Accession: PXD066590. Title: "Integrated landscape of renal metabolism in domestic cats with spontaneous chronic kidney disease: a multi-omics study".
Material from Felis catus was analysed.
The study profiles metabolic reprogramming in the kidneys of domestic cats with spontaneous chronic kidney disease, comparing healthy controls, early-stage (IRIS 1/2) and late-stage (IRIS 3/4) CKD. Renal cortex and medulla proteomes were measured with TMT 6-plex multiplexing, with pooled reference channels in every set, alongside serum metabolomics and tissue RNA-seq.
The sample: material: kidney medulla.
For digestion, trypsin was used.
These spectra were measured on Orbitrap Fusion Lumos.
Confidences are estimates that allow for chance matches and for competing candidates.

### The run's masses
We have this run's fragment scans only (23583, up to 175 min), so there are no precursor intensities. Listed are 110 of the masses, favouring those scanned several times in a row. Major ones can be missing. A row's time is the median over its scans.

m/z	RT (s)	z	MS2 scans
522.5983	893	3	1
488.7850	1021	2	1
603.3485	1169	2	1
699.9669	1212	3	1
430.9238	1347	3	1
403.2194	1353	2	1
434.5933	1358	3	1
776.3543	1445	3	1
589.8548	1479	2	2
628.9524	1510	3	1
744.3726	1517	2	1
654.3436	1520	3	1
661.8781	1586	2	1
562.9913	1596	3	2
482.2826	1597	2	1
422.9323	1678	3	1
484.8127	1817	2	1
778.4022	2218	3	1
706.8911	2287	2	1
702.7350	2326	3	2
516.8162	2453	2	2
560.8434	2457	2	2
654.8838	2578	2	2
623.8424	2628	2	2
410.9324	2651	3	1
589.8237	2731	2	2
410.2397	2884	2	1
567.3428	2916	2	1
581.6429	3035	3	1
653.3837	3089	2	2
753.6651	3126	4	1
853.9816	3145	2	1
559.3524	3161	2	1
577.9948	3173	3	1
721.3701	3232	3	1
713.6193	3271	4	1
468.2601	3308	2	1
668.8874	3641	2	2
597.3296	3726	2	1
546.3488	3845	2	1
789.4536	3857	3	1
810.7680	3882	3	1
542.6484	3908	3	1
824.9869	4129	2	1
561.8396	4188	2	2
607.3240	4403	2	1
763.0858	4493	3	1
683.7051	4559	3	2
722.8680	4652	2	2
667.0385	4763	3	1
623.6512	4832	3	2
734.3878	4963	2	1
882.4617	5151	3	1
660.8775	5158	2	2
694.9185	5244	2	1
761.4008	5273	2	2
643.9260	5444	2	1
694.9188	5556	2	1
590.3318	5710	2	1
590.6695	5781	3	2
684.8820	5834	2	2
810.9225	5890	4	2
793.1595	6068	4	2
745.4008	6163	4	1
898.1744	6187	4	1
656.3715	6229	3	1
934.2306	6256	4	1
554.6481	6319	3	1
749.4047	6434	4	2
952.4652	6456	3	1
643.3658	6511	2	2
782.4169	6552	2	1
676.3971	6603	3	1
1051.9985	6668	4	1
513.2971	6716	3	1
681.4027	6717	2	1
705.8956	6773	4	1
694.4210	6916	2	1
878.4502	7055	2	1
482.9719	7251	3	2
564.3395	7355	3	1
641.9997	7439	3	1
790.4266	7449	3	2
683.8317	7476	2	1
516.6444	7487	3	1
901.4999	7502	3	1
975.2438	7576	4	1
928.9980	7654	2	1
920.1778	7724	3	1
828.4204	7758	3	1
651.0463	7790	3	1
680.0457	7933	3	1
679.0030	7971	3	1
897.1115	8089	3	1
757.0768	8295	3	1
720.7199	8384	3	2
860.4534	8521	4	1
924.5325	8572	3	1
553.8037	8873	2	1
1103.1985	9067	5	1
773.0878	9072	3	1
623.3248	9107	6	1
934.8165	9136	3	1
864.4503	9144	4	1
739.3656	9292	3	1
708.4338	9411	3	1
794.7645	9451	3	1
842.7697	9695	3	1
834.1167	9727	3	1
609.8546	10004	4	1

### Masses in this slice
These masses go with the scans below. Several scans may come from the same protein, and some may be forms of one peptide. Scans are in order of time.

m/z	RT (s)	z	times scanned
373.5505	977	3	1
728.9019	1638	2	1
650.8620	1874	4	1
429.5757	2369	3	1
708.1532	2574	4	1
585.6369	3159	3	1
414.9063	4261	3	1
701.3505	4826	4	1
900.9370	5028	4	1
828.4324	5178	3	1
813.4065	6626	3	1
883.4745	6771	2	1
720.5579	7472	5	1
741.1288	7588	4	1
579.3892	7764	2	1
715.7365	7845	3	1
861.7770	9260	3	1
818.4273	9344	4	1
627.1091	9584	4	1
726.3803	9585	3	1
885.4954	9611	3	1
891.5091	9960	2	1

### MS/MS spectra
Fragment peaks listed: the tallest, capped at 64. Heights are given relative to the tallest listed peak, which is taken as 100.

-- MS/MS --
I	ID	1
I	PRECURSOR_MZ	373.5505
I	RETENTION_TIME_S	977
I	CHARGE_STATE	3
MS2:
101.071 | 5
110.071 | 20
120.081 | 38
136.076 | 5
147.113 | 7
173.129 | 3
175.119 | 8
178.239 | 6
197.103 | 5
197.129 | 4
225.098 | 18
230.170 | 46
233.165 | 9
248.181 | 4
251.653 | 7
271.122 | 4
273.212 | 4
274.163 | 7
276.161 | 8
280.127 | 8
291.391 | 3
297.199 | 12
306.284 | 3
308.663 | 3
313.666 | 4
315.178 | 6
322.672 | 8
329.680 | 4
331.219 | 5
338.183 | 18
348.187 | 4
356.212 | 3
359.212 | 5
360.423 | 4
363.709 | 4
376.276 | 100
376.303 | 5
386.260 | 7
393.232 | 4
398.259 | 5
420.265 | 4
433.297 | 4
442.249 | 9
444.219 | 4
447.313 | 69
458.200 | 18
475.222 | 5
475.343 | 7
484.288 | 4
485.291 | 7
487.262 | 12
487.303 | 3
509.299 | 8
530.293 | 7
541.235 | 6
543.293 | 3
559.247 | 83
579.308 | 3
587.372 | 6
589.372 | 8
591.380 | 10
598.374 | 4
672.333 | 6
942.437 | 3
Peak labels: 230.17 -> whole tag | 271.12 -> b5-H2O++ | 280.13 -> b5++ | 315.18 -> b3 | 376.28 -> y1 | 444.22 -> b4 | 447.31 -> y2 | 458.20 -> GRED internal | 509.30 -> y7++ | 541.24 -> b5-H2O | 559.25 -> b5 | 672.33 -> b6
Call: TGREDIAK(tmt) 99%

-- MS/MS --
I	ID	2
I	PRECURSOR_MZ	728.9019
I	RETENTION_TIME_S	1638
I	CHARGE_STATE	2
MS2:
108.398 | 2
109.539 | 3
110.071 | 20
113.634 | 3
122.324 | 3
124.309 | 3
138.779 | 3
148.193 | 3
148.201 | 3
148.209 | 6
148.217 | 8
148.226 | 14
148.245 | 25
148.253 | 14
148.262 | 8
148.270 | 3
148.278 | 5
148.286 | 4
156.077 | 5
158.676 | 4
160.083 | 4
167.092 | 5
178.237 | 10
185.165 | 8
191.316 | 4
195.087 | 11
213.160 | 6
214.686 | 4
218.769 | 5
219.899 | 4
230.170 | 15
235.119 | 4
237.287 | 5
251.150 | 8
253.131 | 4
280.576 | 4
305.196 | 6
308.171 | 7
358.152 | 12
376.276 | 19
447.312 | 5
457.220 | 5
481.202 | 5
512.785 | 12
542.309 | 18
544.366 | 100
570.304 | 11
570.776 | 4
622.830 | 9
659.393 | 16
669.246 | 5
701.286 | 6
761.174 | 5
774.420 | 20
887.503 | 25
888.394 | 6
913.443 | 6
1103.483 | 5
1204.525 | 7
Peak labels: 110.07 -> imm. H | 167.09 -> GH-CO internal | 185.17 -> a2 | 195.09 -> GH internal | 213.16 -> b2 | 230.17 -> whole tag | 251.15 -> HL internal | 308.17 -> GHL internal | 358.15 -> YGH internal | 376.28 -> y1 | 447.31 -> y2 | 457.22 -> b8++ | 481.20 -> HLDD internal | 512.79 -> y7++ | 542.31 -> a5 | 544.37 -> y3 | 570.30 -> b5 | 622.83 -> y9++ | 659.39 -> y4 | 774.42 -> y5 | 887.50 -> y6 | 913.44 -> b8
Call: IVYGHLDDPAK(tmt) 99%

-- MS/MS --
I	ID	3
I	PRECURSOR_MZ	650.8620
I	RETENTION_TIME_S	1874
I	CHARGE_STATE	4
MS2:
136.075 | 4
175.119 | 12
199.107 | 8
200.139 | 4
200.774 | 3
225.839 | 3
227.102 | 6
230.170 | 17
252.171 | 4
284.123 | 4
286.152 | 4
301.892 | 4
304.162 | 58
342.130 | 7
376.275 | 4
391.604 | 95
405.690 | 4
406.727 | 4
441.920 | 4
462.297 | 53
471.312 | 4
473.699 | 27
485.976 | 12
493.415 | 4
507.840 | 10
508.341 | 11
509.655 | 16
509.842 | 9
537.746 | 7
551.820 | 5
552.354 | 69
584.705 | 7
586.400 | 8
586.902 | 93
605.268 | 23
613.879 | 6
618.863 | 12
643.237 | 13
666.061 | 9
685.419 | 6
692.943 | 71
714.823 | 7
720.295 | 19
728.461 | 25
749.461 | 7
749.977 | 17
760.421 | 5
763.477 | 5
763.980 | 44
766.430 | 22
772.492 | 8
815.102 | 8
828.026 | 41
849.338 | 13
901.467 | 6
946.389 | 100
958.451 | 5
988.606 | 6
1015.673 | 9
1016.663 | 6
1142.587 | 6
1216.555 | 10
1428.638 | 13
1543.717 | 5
Peak labels: 175.12 -> y1 | 230.17 -> whole tag | 284.12 -> PDA internal | 286.15 -> y2-H2O | 304.16 -> y2 | 342.13 -> PED internal | 473.70 -> y7++ | 552.35 -> b9+++ | 584.71 -> b10+++ | 605.27 -> y4 | 613.88 -> b7++ | 643.24 -> PEDWD internal | 666.06 -> b12+++ | 720.30 -> y5 | 766.43 -> b14+++ | 828.03 -> b9++ | 849.34 -> y6 | 946.39 -> y7 | 1543.72 -> y11-NH3
Call: K(tmt)IK(tmt)DPDAAK(tmt)PEDWDER 85%; or (tmt)-KIK(tmt)DPDAAK(tmt)PEDWDER 5%
The site of the modification is ambiguous.

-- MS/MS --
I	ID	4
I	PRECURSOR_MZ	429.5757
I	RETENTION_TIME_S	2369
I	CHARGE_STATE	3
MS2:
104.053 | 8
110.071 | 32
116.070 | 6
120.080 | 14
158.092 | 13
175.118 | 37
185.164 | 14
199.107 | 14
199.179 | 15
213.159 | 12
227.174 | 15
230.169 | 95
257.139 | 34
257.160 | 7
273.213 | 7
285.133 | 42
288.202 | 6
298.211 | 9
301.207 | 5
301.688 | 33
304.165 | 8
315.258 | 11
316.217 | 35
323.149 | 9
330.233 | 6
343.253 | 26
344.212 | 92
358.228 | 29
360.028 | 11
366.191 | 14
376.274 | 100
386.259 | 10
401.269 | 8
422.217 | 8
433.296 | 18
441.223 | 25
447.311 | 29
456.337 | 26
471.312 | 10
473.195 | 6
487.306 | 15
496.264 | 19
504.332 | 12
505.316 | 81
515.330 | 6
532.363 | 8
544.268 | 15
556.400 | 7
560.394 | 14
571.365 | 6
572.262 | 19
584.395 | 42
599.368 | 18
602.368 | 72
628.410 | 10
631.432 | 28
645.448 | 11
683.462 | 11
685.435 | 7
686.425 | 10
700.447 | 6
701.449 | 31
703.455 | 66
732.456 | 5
Peak labels: 104.05 -> imm. M | 110.07 -> imm. H | 120.08 -> imm. F | 230.17 -> whole tag | 257.14 -> a2 | 285.13 -> b2 | 301.69 -> y3++ | 304.17 -> FVG internal | 358.23 -> y4++ | 366.19 -> b3-H2O | 376.27 -> y1 | 441.22 -> b4 | 487.31 -> y2-H2O | 505.32 -> y2 | 544.27 -> a5 | 572.26 -> b5 | 602.37 -> y3
Call: HFVGMLPEK(tmt) 99%

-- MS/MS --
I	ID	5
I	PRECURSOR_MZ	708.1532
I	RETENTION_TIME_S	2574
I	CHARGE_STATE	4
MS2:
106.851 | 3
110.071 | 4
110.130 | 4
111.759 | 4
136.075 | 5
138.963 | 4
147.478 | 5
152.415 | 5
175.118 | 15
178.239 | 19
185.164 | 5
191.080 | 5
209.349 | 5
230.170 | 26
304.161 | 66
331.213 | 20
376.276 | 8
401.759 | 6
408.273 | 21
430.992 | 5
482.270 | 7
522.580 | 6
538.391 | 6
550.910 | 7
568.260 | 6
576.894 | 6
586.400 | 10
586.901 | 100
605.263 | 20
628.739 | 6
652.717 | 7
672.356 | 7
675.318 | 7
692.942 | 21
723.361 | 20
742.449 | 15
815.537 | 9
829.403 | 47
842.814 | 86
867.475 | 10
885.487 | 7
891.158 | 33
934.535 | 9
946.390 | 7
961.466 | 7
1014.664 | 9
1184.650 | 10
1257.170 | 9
Relative to scan 3, this peptide measures about 229.16 Da heavier. The peaks in common include scan 3's y1, y2, y4 and y7. Moved by the same mass, divided by the ion's charge: that scan's b9+++ to 628.74, b12+++ to 742.45, b14+++ to 842.81.
Peak labels: 175.12 -> y1 | 230.17 -> whole tag | 304.16 -> y2 | 586.90 -> b4++ | 605.26 -> y4 | 628.74 -> b9+++ | 692.94 -> b6++ | 723.36 -> y10++ | 742.45 -> b12+++ | 829.40 -> y12++ | 842.81 -> b14+++ | 946.39 -> y7
Call: (tmt)-K(tmt)IK(tmt)DPDAAK(tmt)PEDWDER 90%

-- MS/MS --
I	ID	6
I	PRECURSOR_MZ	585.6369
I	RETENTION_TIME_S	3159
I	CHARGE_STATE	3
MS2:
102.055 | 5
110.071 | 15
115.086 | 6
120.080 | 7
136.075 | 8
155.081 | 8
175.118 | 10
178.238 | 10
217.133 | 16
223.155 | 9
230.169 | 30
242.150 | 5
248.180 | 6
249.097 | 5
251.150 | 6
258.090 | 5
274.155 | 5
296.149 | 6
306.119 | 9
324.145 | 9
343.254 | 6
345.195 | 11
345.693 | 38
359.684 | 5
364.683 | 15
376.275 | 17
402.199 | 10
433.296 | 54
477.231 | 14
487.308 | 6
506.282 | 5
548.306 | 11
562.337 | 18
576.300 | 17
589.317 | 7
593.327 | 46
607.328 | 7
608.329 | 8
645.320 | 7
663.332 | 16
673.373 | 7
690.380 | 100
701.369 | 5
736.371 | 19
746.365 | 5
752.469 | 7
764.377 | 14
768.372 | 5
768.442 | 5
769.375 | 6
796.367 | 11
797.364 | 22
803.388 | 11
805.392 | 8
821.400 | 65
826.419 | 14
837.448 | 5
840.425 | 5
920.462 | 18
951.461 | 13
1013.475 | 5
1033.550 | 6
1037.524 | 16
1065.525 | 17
Peak labels: 120.08 -> imm. F | 155.08 -> GP internal | 230.17 -> whole tag | 258.09 -> PC(cam) internal | 345.69 -> y4++ | 376.28 -> y1 | 433.30 -> y2 | 477.23 -> b2 | 548.31 -> a3 | 576.30 -> b3 | 593.33 -> y3 | 645.32 -> b4-H2O | 663.33 -> b4 | 690.38 -> y4 | 746.37 -> b5-H2O | 764.38 -> b5 | 803.39 -> b6-H2O | 821.40 -> b6 | 837.45 -> y5 | 1037.52 -> a8 | 1065.53 -> b8
Call: (tmt)-SC(cam)VSTGPFPC(cam)GK(tmt) 99%

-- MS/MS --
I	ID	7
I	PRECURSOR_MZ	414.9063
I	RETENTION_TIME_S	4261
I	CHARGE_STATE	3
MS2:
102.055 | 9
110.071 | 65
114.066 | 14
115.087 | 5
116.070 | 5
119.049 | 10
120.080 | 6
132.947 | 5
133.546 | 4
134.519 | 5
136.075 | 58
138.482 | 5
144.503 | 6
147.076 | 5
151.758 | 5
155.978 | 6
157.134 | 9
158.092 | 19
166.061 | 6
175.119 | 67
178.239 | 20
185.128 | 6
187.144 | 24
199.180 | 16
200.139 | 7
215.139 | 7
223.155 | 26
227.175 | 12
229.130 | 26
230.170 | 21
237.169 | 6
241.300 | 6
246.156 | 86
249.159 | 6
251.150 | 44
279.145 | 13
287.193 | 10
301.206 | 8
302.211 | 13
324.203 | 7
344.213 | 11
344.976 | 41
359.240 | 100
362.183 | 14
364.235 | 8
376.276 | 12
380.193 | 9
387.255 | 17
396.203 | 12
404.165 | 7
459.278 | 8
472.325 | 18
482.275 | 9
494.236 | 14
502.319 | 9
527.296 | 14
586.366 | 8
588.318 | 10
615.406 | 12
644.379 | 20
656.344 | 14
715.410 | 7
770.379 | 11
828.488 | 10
Peak labels: none made
Call: unknown

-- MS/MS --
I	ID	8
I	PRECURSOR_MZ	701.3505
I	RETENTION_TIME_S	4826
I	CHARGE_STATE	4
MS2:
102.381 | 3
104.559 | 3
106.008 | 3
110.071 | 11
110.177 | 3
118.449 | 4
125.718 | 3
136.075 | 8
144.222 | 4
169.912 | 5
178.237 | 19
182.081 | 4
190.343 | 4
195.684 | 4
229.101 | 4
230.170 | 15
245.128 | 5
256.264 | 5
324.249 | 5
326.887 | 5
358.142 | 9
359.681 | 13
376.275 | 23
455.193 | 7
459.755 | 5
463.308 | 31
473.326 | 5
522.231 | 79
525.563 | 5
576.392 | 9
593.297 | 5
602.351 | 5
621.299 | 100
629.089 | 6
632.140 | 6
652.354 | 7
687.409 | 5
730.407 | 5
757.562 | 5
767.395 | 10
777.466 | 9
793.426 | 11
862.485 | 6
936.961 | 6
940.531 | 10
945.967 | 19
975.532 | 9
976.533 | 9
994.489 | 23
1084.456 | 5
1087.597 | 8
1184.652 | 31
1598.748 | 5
Peak labels: 110.07 -> imm. H | 136.08 -> imm. Y | 229.10 -> PM internal | 230.17 -> whole tag | 245.13 -> PF internal | 358.14 -> PME internal | 359.68 -> b6++ | 376.28 -> y1 | 455.19 -> PPME internal | 463.31 -> y2 | 522.23 -> b4 | 576.39 -> y3 | 621.30 -> b5 | 652.35 -> y9-H2O++ | 767.40 -> y11++ | 777.47 -> y5 | 936.96 -> y14-H2O++ | 940.53 -> y6 | 945.97 -> y14++ | 994.49 -> y15++ | 1087.60 -> y7 | 1184.65 -> y8
Call: RSYDVPPPPMEPDHPFYSNISK(tmt) 99%

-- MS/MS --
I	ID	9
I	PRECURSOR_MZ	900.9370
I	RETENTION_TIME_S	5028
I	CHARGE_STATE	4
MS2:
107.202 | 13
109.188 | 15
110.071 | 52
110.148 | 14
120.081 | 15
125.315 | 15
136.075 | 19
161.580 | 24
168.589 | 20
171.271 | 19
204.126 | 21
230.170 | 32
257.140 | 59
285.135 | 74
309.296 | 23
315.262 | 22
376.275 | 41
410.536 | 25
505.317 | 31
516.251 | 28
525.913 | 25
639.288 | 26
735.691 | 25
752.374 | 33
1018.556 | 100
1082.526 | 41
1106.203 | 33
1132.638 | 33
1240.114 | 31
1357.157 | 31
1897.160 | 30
Peak labels: 110.07 -> imm. H | 120.08 -> imm. F | 136.08 -> imm. Y | 230.17 -> whole tag | 257.14 -> a2 | 285.14 -> b2 | 376.28 -> y1 | 505.32 -> y2 | 639.29 -> b6 | 752.37 -> b7 | 1082.53 -> y8 | 1106.20 -> y30+++
Call: HFPEAGIHYADGATGDGRPLDVELSGSC(cam)SVEK(tmt) 60%; or anything else 40%

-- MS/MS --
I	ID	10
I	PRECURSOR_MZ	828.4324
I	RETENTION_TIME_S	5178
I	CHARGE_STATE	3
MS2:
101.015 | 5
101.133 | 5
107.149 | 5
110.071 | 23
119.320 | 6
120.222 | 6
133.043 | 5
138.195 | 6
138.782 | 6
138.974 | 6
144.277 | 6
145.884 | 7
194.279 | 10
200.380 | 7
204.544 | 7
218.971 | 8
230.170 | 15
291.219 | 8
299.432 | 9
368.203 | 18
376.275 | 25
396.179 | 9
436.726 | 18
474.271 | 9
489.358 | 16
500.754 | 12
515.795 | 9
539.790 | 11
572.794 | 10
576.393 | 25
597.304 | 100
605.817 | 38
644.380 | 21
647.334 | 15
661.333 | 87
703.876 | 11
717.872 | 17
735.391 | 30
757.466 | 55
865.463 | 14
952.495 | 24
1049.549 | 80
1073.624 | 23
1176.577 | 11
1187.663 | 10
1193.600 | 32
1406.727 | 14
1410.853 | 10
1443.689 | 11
Peak labels: 133.04 -> imm. C(cam) | 230.17 -> whole tag | 368.20 -> b4++ | 376.28 -> y1 | 489.36 -> y2 | 539.79 -> b7++ | 576.39 -> y3 | 597.30 -> b8++ | 661.33 -> b9++ | 717.87 -> b10++ | 735.39 -> b4 | 865.46 -> y5 | 952.50 -> y6 | 1049.55 -> y7 | 1176.58 -> b8-NH3 | 1193.60 -> b8
Call: (tmt)-RYADLTEDQLPSC(cam)ESLK(tmt) 99%

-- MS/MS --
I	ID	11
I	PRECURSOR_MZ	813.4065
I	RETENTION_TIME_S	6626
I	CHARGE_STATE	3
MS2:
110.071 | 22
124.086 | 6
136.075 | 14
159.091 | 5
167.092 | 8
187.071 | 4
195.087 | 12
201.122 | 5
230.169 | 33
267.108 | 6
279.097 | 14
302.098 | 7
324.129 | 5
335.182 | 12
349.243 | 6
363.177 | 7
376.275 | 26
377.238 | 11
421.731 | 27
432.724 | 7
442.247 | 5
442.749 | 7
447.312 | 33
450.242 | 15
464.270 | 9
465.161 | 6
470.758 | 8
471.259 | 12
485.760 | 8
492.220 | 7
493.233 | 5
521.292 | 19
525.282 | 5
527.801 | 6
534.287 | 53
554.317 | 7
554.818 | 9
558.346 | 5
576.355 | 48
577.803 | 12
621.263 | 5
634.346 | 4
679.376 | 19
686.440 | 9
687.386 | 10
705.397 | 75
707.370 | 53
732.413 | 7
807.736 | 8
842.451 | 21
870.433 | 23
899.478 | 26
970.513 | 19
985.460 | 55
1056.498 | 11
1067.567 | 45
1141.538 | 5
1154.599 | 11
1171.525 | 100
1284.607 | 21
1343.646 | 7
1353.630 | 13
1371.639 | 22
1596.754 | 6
Peak labels: 110.07 -> imm. H | 136.08 -> imm. Y | 159.09 -> imm. W | 167.09 -> GH-CO internal | 187.07 -> DA internal | 195.09 -> GH internal | 201.12 -> LS internal | 230.17 -> whole tag | 267.11 -> HE internal | 279.10 -> YD internal | 302.10 -> DAD internal | 324.13 -> GHE internal | 349.24 -> a1 | 363.18 -> PAGH internal | 376.28 -> y1 | 377.24 -> b1 | 421.73 -> y5++ | 447.31 -> y2 | 450.24 -> y6++ | 464.27 -> b2 | 465.16 -> YDAD internal | 485.76 -> y7++ | 492.22 -> PAGHE internal | 521.29 -> b3 | 525.28 -> y8-H2O++ | 534.29 -> y8++ | 558.35 -> y3-H2O | 576.36 -> y3 | 577.80 -> y9++ | 621.26 -> PAGHEE internal | 634.35 -> y10++ | 679.38 -> a4 | 687.39 -> y4-H2O | 705.40 -> y4 | 707.37 -> b4 | 807.74 -> prec-NH3+++ | 842.45 -> y5 | 870.43 -> b5 | 899.48 -> y6 | 970.51 -> y7 | 985.46 -> b6 | 1056.50 -> b7 | 1067.57 -> y8 | 1154.60 -> y9 | 1171.53 -> b8 | 1284.61 -> b9 | 1343.65 -> a10 | 1353.63 -> b10-H2O | 1371.64 -> b10 | 1596.75 -> b13
Call: (tmt)-FSGWYDADLSPAGHEEAK(tmt) 99%

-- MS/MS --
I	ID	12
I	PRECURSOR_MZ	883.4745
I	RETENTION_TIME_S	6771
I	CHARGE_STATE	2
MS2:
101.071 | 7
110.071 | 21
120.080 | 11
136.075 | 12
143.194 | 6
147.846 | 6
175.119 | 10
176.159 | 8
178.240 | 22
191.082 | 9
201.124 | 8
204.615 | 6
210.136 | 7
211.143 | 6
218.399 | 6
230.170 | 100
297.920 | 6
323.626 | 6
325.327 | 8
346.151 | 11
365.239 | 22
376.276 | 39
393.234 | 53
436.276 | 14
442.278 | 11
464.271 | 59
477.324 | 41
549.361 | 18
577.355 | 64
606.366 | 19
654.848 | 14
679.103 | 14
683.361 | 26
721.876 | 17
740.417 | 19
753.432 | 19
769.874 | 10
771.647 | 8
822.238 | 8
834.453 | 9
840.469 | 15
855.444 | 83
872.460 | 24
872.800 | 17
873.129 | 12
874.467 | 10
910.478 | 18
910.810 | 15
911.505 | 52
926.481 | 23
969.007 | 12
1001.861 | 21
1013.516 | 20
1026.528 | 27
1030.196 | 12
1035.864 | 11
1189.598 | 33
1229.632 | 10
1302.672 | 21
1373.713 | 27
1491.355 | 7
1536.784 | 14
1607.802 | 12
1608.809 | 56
Peak labels: 120.08 -> imm. F | 136.08 -> imm. Y | 230.17 -> whole tag | 365.24 -> a1 | 376.28 -> y1 | 393.23 -> b1 | 436.28 -> a2 | 464.27 -> b2 | 477.32 -> y2 | 549.36 -> a3 | 577.36 -> b3 | 606.37 -> y3 | 740.42 -> b4 | 753.43 -> y4 | 840.47 -> y5 | 855.44 -> b5 | 874.47 -> prec-H2O++ | 911.51 -> y6 | 926.48 -> b6 | 1013.52 -> b7 | 1026.53 -> y7 | 1189.60 -> y8 | 1302.67 -> y9 | 1373.71 -> y10
Call: (tmt)-YALYDASFETK(tmt) 99%

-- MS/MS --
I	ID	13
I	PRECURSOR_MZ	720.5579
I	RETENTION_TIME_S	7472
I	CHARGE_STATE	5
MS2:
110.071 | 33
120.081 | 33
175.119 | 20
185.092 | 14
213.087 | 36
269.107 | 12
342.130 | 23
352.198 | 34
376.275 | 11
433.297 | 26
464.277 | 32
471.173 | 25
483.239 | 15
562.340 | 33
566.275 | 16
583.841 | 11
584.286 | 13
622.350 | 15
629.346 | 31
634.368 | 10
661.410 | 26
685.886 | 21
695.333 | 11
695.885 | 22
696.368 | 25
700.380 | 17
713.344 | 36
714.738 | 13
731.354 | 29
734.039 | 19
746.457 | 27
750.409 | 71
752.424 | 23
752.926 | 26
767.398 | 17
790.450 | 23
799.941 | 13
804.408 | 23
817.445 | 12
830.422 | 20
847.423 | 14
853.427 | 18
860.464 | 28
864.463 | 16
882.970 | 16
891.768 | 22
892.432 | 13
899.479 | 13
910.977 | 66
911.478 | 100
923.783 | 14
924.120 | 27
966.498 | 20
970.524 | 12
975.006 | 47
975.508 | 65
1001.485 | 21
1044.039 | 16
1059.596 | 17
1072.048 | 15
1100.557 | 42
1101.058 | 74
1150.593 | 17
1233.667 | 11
Peak labels: 110.07 -> imm. H | 120.08 -> imm. F | 175.12 -> y1 | 342.13 -> PDE internal | 352.20 -> b3 | 471.17 -> PDEE internal | 483.24 -> b4 | 566.28 -> b5-H2O | 584.29 -> b5 | 622.35 -> y10++ | 634.37 -> y5 | 695.89 -> y11++ | 713.34 -> b6-H2O | 731.35 -> b6 | 734.04 -> y19+++ | 752.42 -> y12++ | 752.93 -> y12++ M+1 | 830.42 -> b7 | 860.46 -> y7 | 910.98 -> y15++ | 911.48 -> y15++ M+1 | 923.78 -> y24+++ | 924.12 -> y24+++ M+1 | 966.50 -> y16-NH3++ | 975.01 -> y16++ | 975.51 -> y16++ M+1 | 1072.05 -> y18++ | 1100.56 -> y19++ | 1101.06 -> y19++ M+1
Call: TIHMTFVPDEEVGGHQGMELFVQRPEFQALR 99%

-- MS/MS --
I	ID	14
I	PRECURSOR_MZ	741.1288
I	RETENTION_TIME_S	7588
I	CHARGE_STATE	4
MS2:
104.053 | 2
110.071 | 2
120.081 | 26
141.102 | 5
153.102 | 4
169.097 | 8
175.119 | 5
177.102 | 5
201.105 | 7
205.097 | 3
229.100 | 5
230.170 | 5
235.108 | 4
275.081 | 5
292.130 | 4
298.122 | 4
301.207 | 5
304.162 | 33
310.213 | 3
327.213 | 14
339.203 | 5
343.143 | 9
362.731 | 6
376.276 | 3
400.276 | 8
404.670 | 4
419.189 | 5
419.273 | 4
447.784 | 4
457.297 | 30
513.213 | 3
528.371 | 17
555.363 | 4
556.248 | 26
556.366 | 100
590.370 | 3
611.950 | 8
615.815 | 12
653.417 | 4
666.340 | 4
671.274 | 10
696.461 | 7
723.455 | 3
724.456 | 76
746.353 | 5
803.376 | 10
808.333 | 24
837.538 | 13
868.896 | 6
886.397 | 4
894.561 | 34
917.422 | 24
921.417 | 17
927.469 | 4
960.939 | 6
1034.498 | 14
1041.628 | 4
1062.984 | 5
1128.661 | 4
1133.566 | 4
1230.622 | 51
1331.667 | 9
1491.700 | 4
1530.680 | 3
Peak labels: 104.05 -> imm. M | 110.07 -> imm. H | 120.08 -> imm. F | 141.10 -> PA-CO internal | 169.10 -> PA internal | 175.12 -> y1 | 177.10 -> GF-CO internal | 201.11 -> PM-CO internal | 205.10 -> GF internal | 229.10 -> PM internal | 230.17 -> whole tag | 235.11 -> FS internal | 275.08 -> NC(cam) internal | 292.13 -> GFS internal | 301.21 -> b1 | 304.16 -> y2 | 310.21 -> PVL internal | 339.20 -> PALG internal | 343.14 -> PMN internal | 400.28 -> b2 | 404.67 -> y6++ | 419.19 -> y3 | 457.30 -> b3 | 528.37 -> a4 | 556.25 -> y4 | 556.37 -> b4 | 611.95 -> y15+++ | 615.82 -> y10++ | 653.42 -> b5 | 666.34 -> y11++ | 671.27 -> y5 | 696.46 -> a6 | 724.46 -> b6 | 746.35 -> y12++ | 803.38 -> y13++ | 808.33 -> y6 | 837.54 -> b7 | 868.90 -> y14++ | 894.56 -> b8 | 917.42 -> y15++ | 921.42 -> y7 | 960.94 -> y16++ | 1034.50 -> y8 | 1041.63 -> b9 | 1062.98 -> y18++ | 1128.66 -> b10 | 1133.57 -> y9 | 1230.62 -> y10 | 1331.67 -> y11 | 1491.70 -> y12
Call: (tmt)-AVGVPALGFSPMNC(cam)TPVLLHDHDER 99%

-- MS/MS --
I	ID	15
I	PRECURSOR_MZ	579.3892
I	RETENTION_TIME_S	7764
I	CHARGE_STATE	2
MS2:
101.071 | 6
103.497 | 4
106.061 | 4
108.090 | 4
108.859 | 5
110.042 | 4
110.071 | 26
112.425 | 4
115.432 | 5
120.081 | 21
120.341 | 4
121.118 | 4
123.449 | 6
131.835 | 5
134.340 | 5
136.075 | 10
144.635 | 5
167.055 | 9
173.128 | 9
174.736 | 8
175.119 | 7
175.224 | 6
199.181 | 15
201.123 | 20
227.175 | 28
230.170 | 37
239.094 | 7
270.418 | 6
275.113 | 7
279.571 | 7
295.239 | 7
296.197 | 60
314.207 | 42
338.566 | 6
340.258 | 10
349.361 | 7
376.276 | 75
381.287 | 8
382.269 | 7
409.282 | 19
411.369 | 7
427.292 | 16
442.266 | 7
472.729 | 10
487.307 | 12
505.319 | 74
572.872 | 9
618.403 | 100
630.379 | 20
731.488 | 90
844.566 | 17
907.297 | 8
Peak labels: 173.13 -> a2 | 199.18 -> LL-CO internal | 201.12 -> b2 | 227.18 -> LL internal | 230.17 -> whole tag | 296.20 -> b3-H2O | 314.21 -> b3 | 340.26 -> LLL internal | 376.28 -> y1 | 409.28 -> b4-H2O | 427.29 -> b4 | 487.31 -> y2-H2O | 505.32 -> y2 | 618.40 -> y3 | 731.49 -> y4 | 844.57 -> y5
Call: LSLLLLEK(tmt) 99%

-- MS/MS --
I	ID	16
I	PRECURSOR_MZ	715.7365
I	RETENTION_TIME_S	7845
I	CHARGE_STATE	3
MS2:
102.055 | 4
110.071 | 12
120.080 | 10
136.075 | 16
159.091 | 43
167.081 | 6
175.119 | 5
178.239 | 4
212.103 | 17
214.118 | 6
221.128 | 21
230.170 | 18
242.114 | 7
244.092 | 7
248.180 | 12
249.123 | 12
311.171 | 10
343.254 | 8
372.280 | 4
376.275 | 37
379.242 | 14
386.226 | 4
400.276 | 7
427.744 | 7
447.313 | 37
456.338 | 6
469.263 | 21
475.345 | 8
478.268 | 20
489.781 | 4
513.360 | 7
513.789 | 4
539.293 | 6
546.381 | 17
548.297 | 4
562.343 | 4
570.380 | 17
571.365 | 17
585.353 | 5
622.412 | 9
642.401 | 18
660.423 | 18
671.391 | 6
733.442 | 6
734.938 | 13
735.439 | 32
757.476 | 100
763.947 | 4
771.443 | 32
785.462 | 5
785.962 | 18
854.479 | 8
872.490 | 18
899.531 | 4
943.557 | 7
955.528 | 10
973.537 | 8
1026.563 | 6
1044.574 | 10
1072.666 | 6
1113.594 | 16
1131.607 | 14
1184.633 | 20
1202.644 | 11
Peak labels: 102.06 -> imm. E | 159.09 -> imm. W | 212.10 -> PN internal | 214.12 -> NV internal | 230.17 -> whole tag | 311.17 -> PNV internal | 343.25 -> b1 | 376.28 -> y1 | 379.24 -> y5++ | 447.31 -> y2 | 456.34 -> b2 | 546.38 -> y3 | 571.37 -> b3 | 642.40 -> b4 | 660.42 -> y4 | 757.48 -> y5 | 771.44 -> b5 | 854.48 -> b6-H2O | 872.49 -> b6 | 943.56 -> y6 | 955.53 -> b7-H2O | 973.54 -> b7 | 1026.56 -> b8-H2O | 1044.57 -> b8 | 1113.59 -> b9-H2O | 1131.61 -> b9 | 1184.63 -> b10-H2O | 1202.64 -> b10
Call: (tmt)-LIDAETTASAWPNVAK(tmt) 99%

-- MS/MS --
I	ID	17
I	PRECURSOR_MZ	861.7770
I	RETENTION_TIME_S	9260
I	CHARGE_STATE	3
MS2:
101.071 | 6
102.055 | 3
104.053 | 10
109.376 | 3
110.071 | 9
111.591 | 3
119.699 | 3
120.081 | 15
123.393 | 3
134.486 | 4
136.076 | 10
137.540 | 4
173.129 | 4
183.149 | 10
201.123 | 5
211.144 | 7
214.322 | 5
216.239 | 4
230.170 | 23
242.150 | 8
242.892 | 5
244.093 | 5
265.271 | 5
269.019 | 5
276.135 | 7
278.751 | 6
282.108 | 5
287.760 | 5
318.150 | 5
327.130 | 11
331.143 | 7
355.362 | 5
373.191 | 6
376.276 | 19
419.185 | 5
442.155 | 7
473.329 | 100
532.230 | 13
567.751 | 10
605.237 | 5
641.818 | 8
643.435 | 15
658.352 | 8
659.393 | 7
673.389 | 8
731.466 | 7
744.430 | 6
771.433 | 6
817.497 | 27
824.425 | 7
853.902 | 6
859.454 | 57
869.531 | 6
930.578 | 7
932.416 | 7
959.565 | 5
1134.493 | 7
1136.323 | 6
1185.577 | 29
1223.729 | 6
Peak labels: 101.07 -> imm. Q | 104.05 -> imm. M | 120.08 -> imm. F | 230.17 -> whole tag | 318.15 -> b3 | 331.14 -> AQM internal | 373.19 -> MLQ internal | 376.28 -> y1 | 473.33 -> y2 | 643.44 -> y4 | 817.50 -> y6 | 930.58 -> y7 | 932.42 -> b9 | 1134.49 -> b11
Call: VAM(ox)QDATAQMAMLQFISSGLPK(tmt) 90%

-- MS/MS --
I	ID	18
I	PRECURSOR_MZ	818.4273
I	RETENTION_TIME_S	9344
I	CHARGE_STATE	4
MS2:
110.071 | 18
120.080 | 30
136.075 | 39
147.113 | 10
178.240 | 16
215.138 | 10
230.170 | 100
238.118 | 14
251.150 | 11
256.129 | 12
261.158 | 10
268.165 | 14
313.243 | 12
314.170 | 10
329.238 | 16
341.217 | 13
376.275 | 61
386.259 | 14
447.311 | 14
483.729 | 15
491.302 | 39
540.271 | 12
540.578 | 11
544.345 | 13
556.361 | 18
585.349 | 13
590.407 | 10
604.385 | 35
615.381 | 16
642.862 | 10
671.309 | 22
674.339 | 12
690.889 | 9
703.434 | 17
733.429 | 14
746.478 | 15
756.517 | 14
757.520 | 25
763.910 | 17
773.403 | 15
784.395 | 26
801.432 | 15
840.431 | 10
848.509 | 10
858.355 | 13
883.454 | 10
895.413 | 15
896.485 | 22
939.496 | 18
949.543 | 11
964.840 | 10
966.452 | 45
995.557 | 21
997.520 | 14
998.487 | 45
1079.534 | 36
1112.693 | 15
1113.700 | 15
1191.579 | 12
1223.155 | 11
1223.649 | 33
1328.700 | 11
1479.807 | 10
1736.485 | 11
Peak labels: 110.07 -> imm. H | 136.08 -> imm. Y | 230.17 -> whole tag | 238.12 -> PTG-H2O internal | 251.15 -> b2 | 256.13 -> PTG internal | 268.17 -> GIP internal | 314.17 -> EAI internal | 341.22 -> LNL internal | 376.28 -> y1 | 483.73 -> b9++ | 491.30 -> y2 | 540.27 -> b10++ | 604.39 -> y3 | 733.43 -> y4 | 895.41 -> b8 | 896.49 -> y5 | 966.45 -> b9 | 995.56 -> y6 | 1079.53 -> b10 | 1223.65 -> y8
Call: HLEGLSEEAIMELNLPTGIPMVYELDK(tmt) 90%

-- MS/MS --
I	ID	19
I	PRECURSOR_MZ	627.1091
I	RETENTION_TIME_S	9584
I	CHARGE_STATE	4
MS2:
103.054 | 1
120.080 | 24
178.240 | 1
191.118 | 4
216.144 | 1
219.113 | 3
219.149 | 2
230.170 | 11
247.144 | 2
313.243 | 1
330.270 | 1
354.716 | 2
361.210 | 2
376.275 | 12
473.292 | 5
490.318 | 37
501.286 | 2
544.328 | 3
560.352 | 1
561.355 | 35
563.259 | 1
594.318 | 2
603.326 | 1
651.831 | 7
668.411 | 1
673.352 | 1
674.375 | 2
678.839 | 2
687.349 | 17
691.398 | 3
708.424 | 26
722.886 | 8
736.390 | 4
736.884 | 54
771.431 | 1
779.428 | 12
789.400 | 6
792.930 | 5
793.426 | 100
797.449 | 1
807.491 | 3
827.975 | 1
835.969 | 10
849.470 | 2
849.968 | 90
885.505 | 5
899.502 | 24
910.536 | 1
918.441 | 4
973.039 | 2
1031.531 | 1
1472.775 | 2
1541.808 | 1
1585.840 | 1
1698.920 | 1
Peak labels: 120.08 -> imm. F | 191.12 -> FA-CO internal | 219.11 -> FA internal | 219.15 -> VF-CO internal | 230.17 -> whole tag | 247.14 -> VF internal | 354.72 -> y4++ | 361.21 -> b1 | 376.28 -> y1 | 473.29 -> y2-NH3 | 490.32 -> y2 | 544.33 -> y3-NH3 | 561.36 -> y3 | 594.32 -> b8++ | 651.83 -> b9++ | 674.38 -> b4 | 678.84 -> b10-NH3++ | 687.35 -> b10++ | 691.40 -> y4-NH3 | 708.42 -> y4 | 736.88 -> b11++ | 789.40 -> b5 | 793.43 -> b12++ | 807.49 -> y5 | 849.97 -> b13++ | 899.50 -> b14++ | 918.44 -> b6 | 973.04 -> b15++ | 1031.53 -> b7 | 1585.84 -> b12 | 1698.92 -> b13
Call: (tmt)-MLAEDELRDAVLLVFANK(tmt) 99%

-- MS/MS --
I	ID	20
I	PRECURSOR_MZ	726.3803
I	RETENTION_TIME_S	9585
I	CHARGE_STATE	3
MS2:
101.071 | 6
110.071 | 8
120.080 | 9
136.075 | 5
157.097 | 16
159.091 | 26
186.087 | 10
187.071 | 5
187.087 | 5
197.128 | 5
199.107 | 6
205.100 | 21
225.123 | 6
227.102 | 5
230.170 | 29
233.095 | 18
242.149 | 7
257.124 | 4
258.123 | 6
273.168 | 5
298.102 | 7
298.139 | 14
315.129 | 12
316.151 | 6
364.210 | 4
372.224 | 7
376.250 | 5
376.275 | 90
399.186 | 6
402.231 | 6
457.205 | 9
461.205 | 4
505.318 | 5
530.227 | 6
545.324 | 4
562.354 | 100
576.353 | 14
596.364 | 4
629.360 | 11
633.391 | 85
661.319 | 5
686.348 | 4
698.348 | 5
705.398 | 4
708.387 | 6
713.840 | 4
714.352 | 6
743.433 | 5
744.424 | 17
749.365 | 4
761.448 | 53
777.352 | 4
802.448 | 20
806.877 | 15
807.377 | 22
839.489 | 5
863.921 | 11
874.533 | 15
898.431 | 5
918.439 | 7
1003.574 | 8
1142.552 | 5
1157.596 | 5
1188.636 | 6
Peak labels: 101.07 -> imm. Q | 159.09 -> imm. W | 186.09 -> GQ internal | 205.10 -> a2 | 230.17 -> whole tag | 233.10 -> b2 | 242.15 -> LQ internal | 257.12 -> AGQ internal | 258.12 -> WA internal | 273.17 -> y2-NH3++ | 298.14 -> LDS-H2O internal | 315.13 -> GQE internal | 316.15 -> LDS internal | 376.28 -> y1 | 461.21 -> b4 | 530.23 -> b5-H2O | 545.32 -> y2-NH3 | 562.35 -> y2 | 633.39 -> y3 | 661.32 -> b6 | 743.43 -> y4-H2O | 744.42 -> y4-NH3 | 761.45 -> y4 | 874.53 -> y5 | 918.44 -> b8 | 1003.57 -> y6
Call: TMLDSLWAAGQELQAWK(tmt) 99%

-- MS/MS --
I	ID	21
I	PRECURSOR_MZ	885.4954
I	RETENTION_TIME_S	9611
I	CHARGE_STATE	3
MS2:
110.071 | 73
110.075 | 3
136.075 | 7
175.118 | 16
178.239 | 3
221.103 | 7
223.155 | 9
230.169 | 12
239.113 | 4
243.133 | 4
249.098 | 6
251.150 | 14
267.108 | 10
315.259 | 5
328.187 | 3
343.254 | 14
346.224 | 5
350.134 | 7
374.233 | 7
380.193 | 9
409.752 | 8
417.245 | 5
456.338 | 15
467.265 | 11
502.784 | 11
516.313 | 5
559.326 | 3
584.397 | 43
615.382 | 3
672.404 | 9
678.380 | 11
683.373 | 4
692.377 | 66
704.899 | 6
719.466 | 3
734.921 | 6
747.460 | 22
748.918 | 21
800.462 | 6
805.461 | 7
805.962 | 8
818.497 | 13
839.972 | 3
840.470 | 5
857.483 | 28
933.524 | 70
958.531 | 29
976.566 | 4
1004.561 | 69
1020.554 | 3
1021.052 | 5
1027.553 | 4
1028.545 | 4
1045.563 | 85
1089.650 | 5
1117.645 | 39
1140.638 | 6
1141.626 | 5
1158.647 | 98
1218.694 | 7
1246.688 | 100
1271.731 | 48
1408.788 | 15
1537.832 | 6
Peak labels: 110.07 -> imm. H | 136.08 -> imm. Y | 175.12 -> y1 | 223.16 -> HL-CO internal | 230.17 -> whole tag | 239.11 -> EH-CO internal | 243.13 -> LE internal | 249.10 -> EH-H2O internal | 251.15 -> HL internal | 267.11 -> EH internal | 315.26 -> a1 | 343.25 -> b1 | 350.13 -> YAD internal | 380.19 -> LEH internal | 417.25 -> y3 | 456.34 -> b2 | 516.31 -> y4 | 584.40 -> b3 | 615.38 -> y5 | 672.40 -> y6 | 683.37 -> b10-H2O++ | 692.38 -> b10++ | 704.90 -> y13++ | 719.47 -> a4 | 747.46 -> b4 | 748.92 -> b11++ | 800.46 -> y7 | 805.46 -> b12++ | 805.96 -> b12++ M+1 | 818.50 -> b5 | 839.97 -> b13-H2O++ | 840.47 -> b13-H2O++ M+1 | 857.48 -> y8 | 933.52 -> b6 | 958.53 -> y9 | 976.57 -> a7 | 1004.56 -> b7 | 1020.55 -> b17++ | 1021.05 -> b17++ M+1 | 1027.55 -> y10-H2O | 1028.55 -> y10-NH3 | 1045.56 -> y10 | 1089.65 -> a8 | 1117.65 -> b8 | 1140.64 -> y11-H2O | 1141.63 -> y11-NH3 | 1158.65 -> y11 | 1218.69 -> a9 | 1246.69 -> b9 | 1271.73 -> y12 | 1408.79 -> y13 | 1537.83 -> y14
Call: (tmt)-LLQYADALEHLLSTGQGVVLER 99%

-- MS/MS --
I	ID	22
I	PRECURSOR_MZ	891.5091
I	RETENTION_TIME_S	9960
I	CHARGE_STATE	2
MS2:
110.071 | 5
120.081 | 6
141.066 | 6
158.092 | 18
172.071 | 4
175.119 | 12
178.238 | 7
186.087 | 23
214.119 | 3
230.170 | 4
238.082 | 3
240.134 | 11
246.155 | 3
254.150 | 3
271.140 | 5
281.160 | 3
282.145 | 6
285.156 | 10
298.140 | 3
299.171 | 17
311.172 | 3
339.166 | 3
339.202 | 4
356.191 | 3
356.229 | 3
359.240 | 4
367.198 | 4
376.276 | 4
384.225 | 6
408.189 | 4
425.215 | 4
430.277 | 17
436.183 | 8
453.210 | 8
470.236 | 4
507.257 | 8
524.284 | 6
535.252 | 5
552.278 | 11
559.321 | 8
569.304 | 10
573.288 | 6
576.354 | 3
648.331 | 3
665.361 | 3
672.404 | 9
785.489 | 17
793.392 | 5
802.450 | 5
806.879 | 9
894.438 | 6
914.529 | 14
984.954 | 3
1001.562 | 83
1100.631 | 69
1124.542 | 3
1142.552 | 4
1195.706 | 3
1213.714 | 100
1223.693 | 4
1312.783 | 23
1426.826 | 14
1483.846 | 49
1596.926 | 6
Peak labels: 158.09 -> a2 | 172.07 -> GN internal | 175.12 -> y1 | 186.09 -> b2 | 214.12 -> NV internal | 246.16 -> y2 | 271.14 -> GNV internal | 281.16 -> b3-H2O | 282.15 -> b3-NH3 | 285.16 -> LGN internal | 299.17 -> b3 | 339.17 -> b4-NH3 | 356.19 -> b4 | 359.24 -> y3 | 384.23 -> LGNV internal | 430.28 -> y4 | 453.21 -> b5-NH3 | 470.24 -> b5 | 552.28 -> b6-NH3 | 559.32 -> y5 | 569.30 -> b6 | 665.36 -> b7-NH3 | 672.40 -> y6 | 785.49 -> y7 | 914.53 -> y8 | 1001.56 -> y9 | 1100.63 -> y10 | 1195.71 -> y11-H2O | 1213.71 -> y11 | 1223.69 -> b12 | 1312.78 -> y12 | 1426.83 -> y13 | 1483.85 -> y14 | 1596.93 -> y15
Call: NALGNVLVSELLEALAR 99%

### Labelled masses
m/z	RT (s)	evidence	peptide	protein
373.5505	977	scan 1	TGREDIAK(tmt)	ACO2
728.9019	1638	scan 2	IVYGHLDDPAK(tmt)	ACO2
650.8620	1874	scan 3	K(tmt)IK(tmt)DPDAAK(tmt)PEDWDER (site uncertain)	CALR
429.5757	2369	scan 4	HFVGMLPEK(tmt)	DSTN
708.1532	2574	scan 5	(tmt)-K(tmt)IK(tmt)DPDAAK(tmt)PEDWDER	CALR
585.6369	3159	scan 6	(tmt)-SC(cam)VSTGPFPC(cam)GK(tmt)	F10
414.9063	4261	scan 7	no label	-
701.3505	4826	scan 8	RSYDVPPPPMEPDHPFYSNISK(tmt)	PGAM1
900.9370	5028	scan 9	HFPEAGIHYADGATGDGRPLDVELSGSC(cam)SVEK(tmt) (uncertain)	NDUFA10, if the peptide is right
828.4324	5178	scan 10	(tmt)-RYADLTEDQLPSC(cam)ESLK(tmt)	PGAM1
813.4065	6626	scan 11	(tmt)-FSGWYDADLSPAGHEEAK(tmt)	PGAM1
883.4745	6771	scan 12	(tmt)-YALYDASFETK(tmt)	DSTN
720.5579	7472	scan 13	TIHMTFVPDEEVGGHQGMELFVQRPEFQALR	GFUS
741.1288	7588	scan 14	(tmt)-AVGVPALGFSPMNC(cam)TPVLLHDHDER	GFUS
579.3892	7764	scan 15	LSLLLLEK(tmt)	TKFC
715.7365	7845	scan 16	(tmt)-LIDAETTASAWPNVAK(tmt)	TKFC
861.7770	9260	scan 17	VAM(ox)QDATAQMAMLQFISSGLPK(tmt)	ACO2
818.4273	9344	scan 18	HLEGLSEEAIMELNLPTGIPMVYELDK(tmt)	PGAM1
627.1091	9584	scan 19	(tmt)-MLAEDELRDAVLLVFANK(tmt)	ARF3
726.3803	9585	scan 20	TMLDSLWAAGQELQAWK(tmt)	TKFC
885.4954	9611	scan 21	(tmt)-LLQYADALEHLLSTGQGVVLER	NDUFA10
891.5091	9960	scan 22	NALGNVLVSELLEALAR	ECHDC2

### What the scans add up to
- Scans 1, 2 and 17: 3 peptides of Aconitate hydratase, mitochondrial (ACO2, A0ABI8ADN6). These scans cover residues 76-86, 103-124 and 317-324 of its 788 residues.
- Scans 4 and 12: 2 peptides of ADF-H domain-containing protein (DSTN, A0ABI7VVZ3). These scans cover residues 87-95 and 99-109 of its 182 residues.
- Scans 8, 10, 11 and 18: 4 peptides of Phosphoglycerate mutase (PGAM1, A0ABI7Y6N8). These scans cover residues 100-117, 195-216, 219-235 and 274-300 of its 332 residues.
- Scans 13 and 14: 2 peptides of N-acyl-aliphatic-L-amino acid amidohydrolase (GFUS, A0ABI8A0W7). These scans cover residues 188-218 and 404-428 of its 458 residues.
- Scans 15, 16 and 20: 3 peptides of Triokinase/FMN cyclase (TKFC, A0ABI8ABE6). These scans cover residues 326-341, 435-442 and 494-510 of its 578 residues.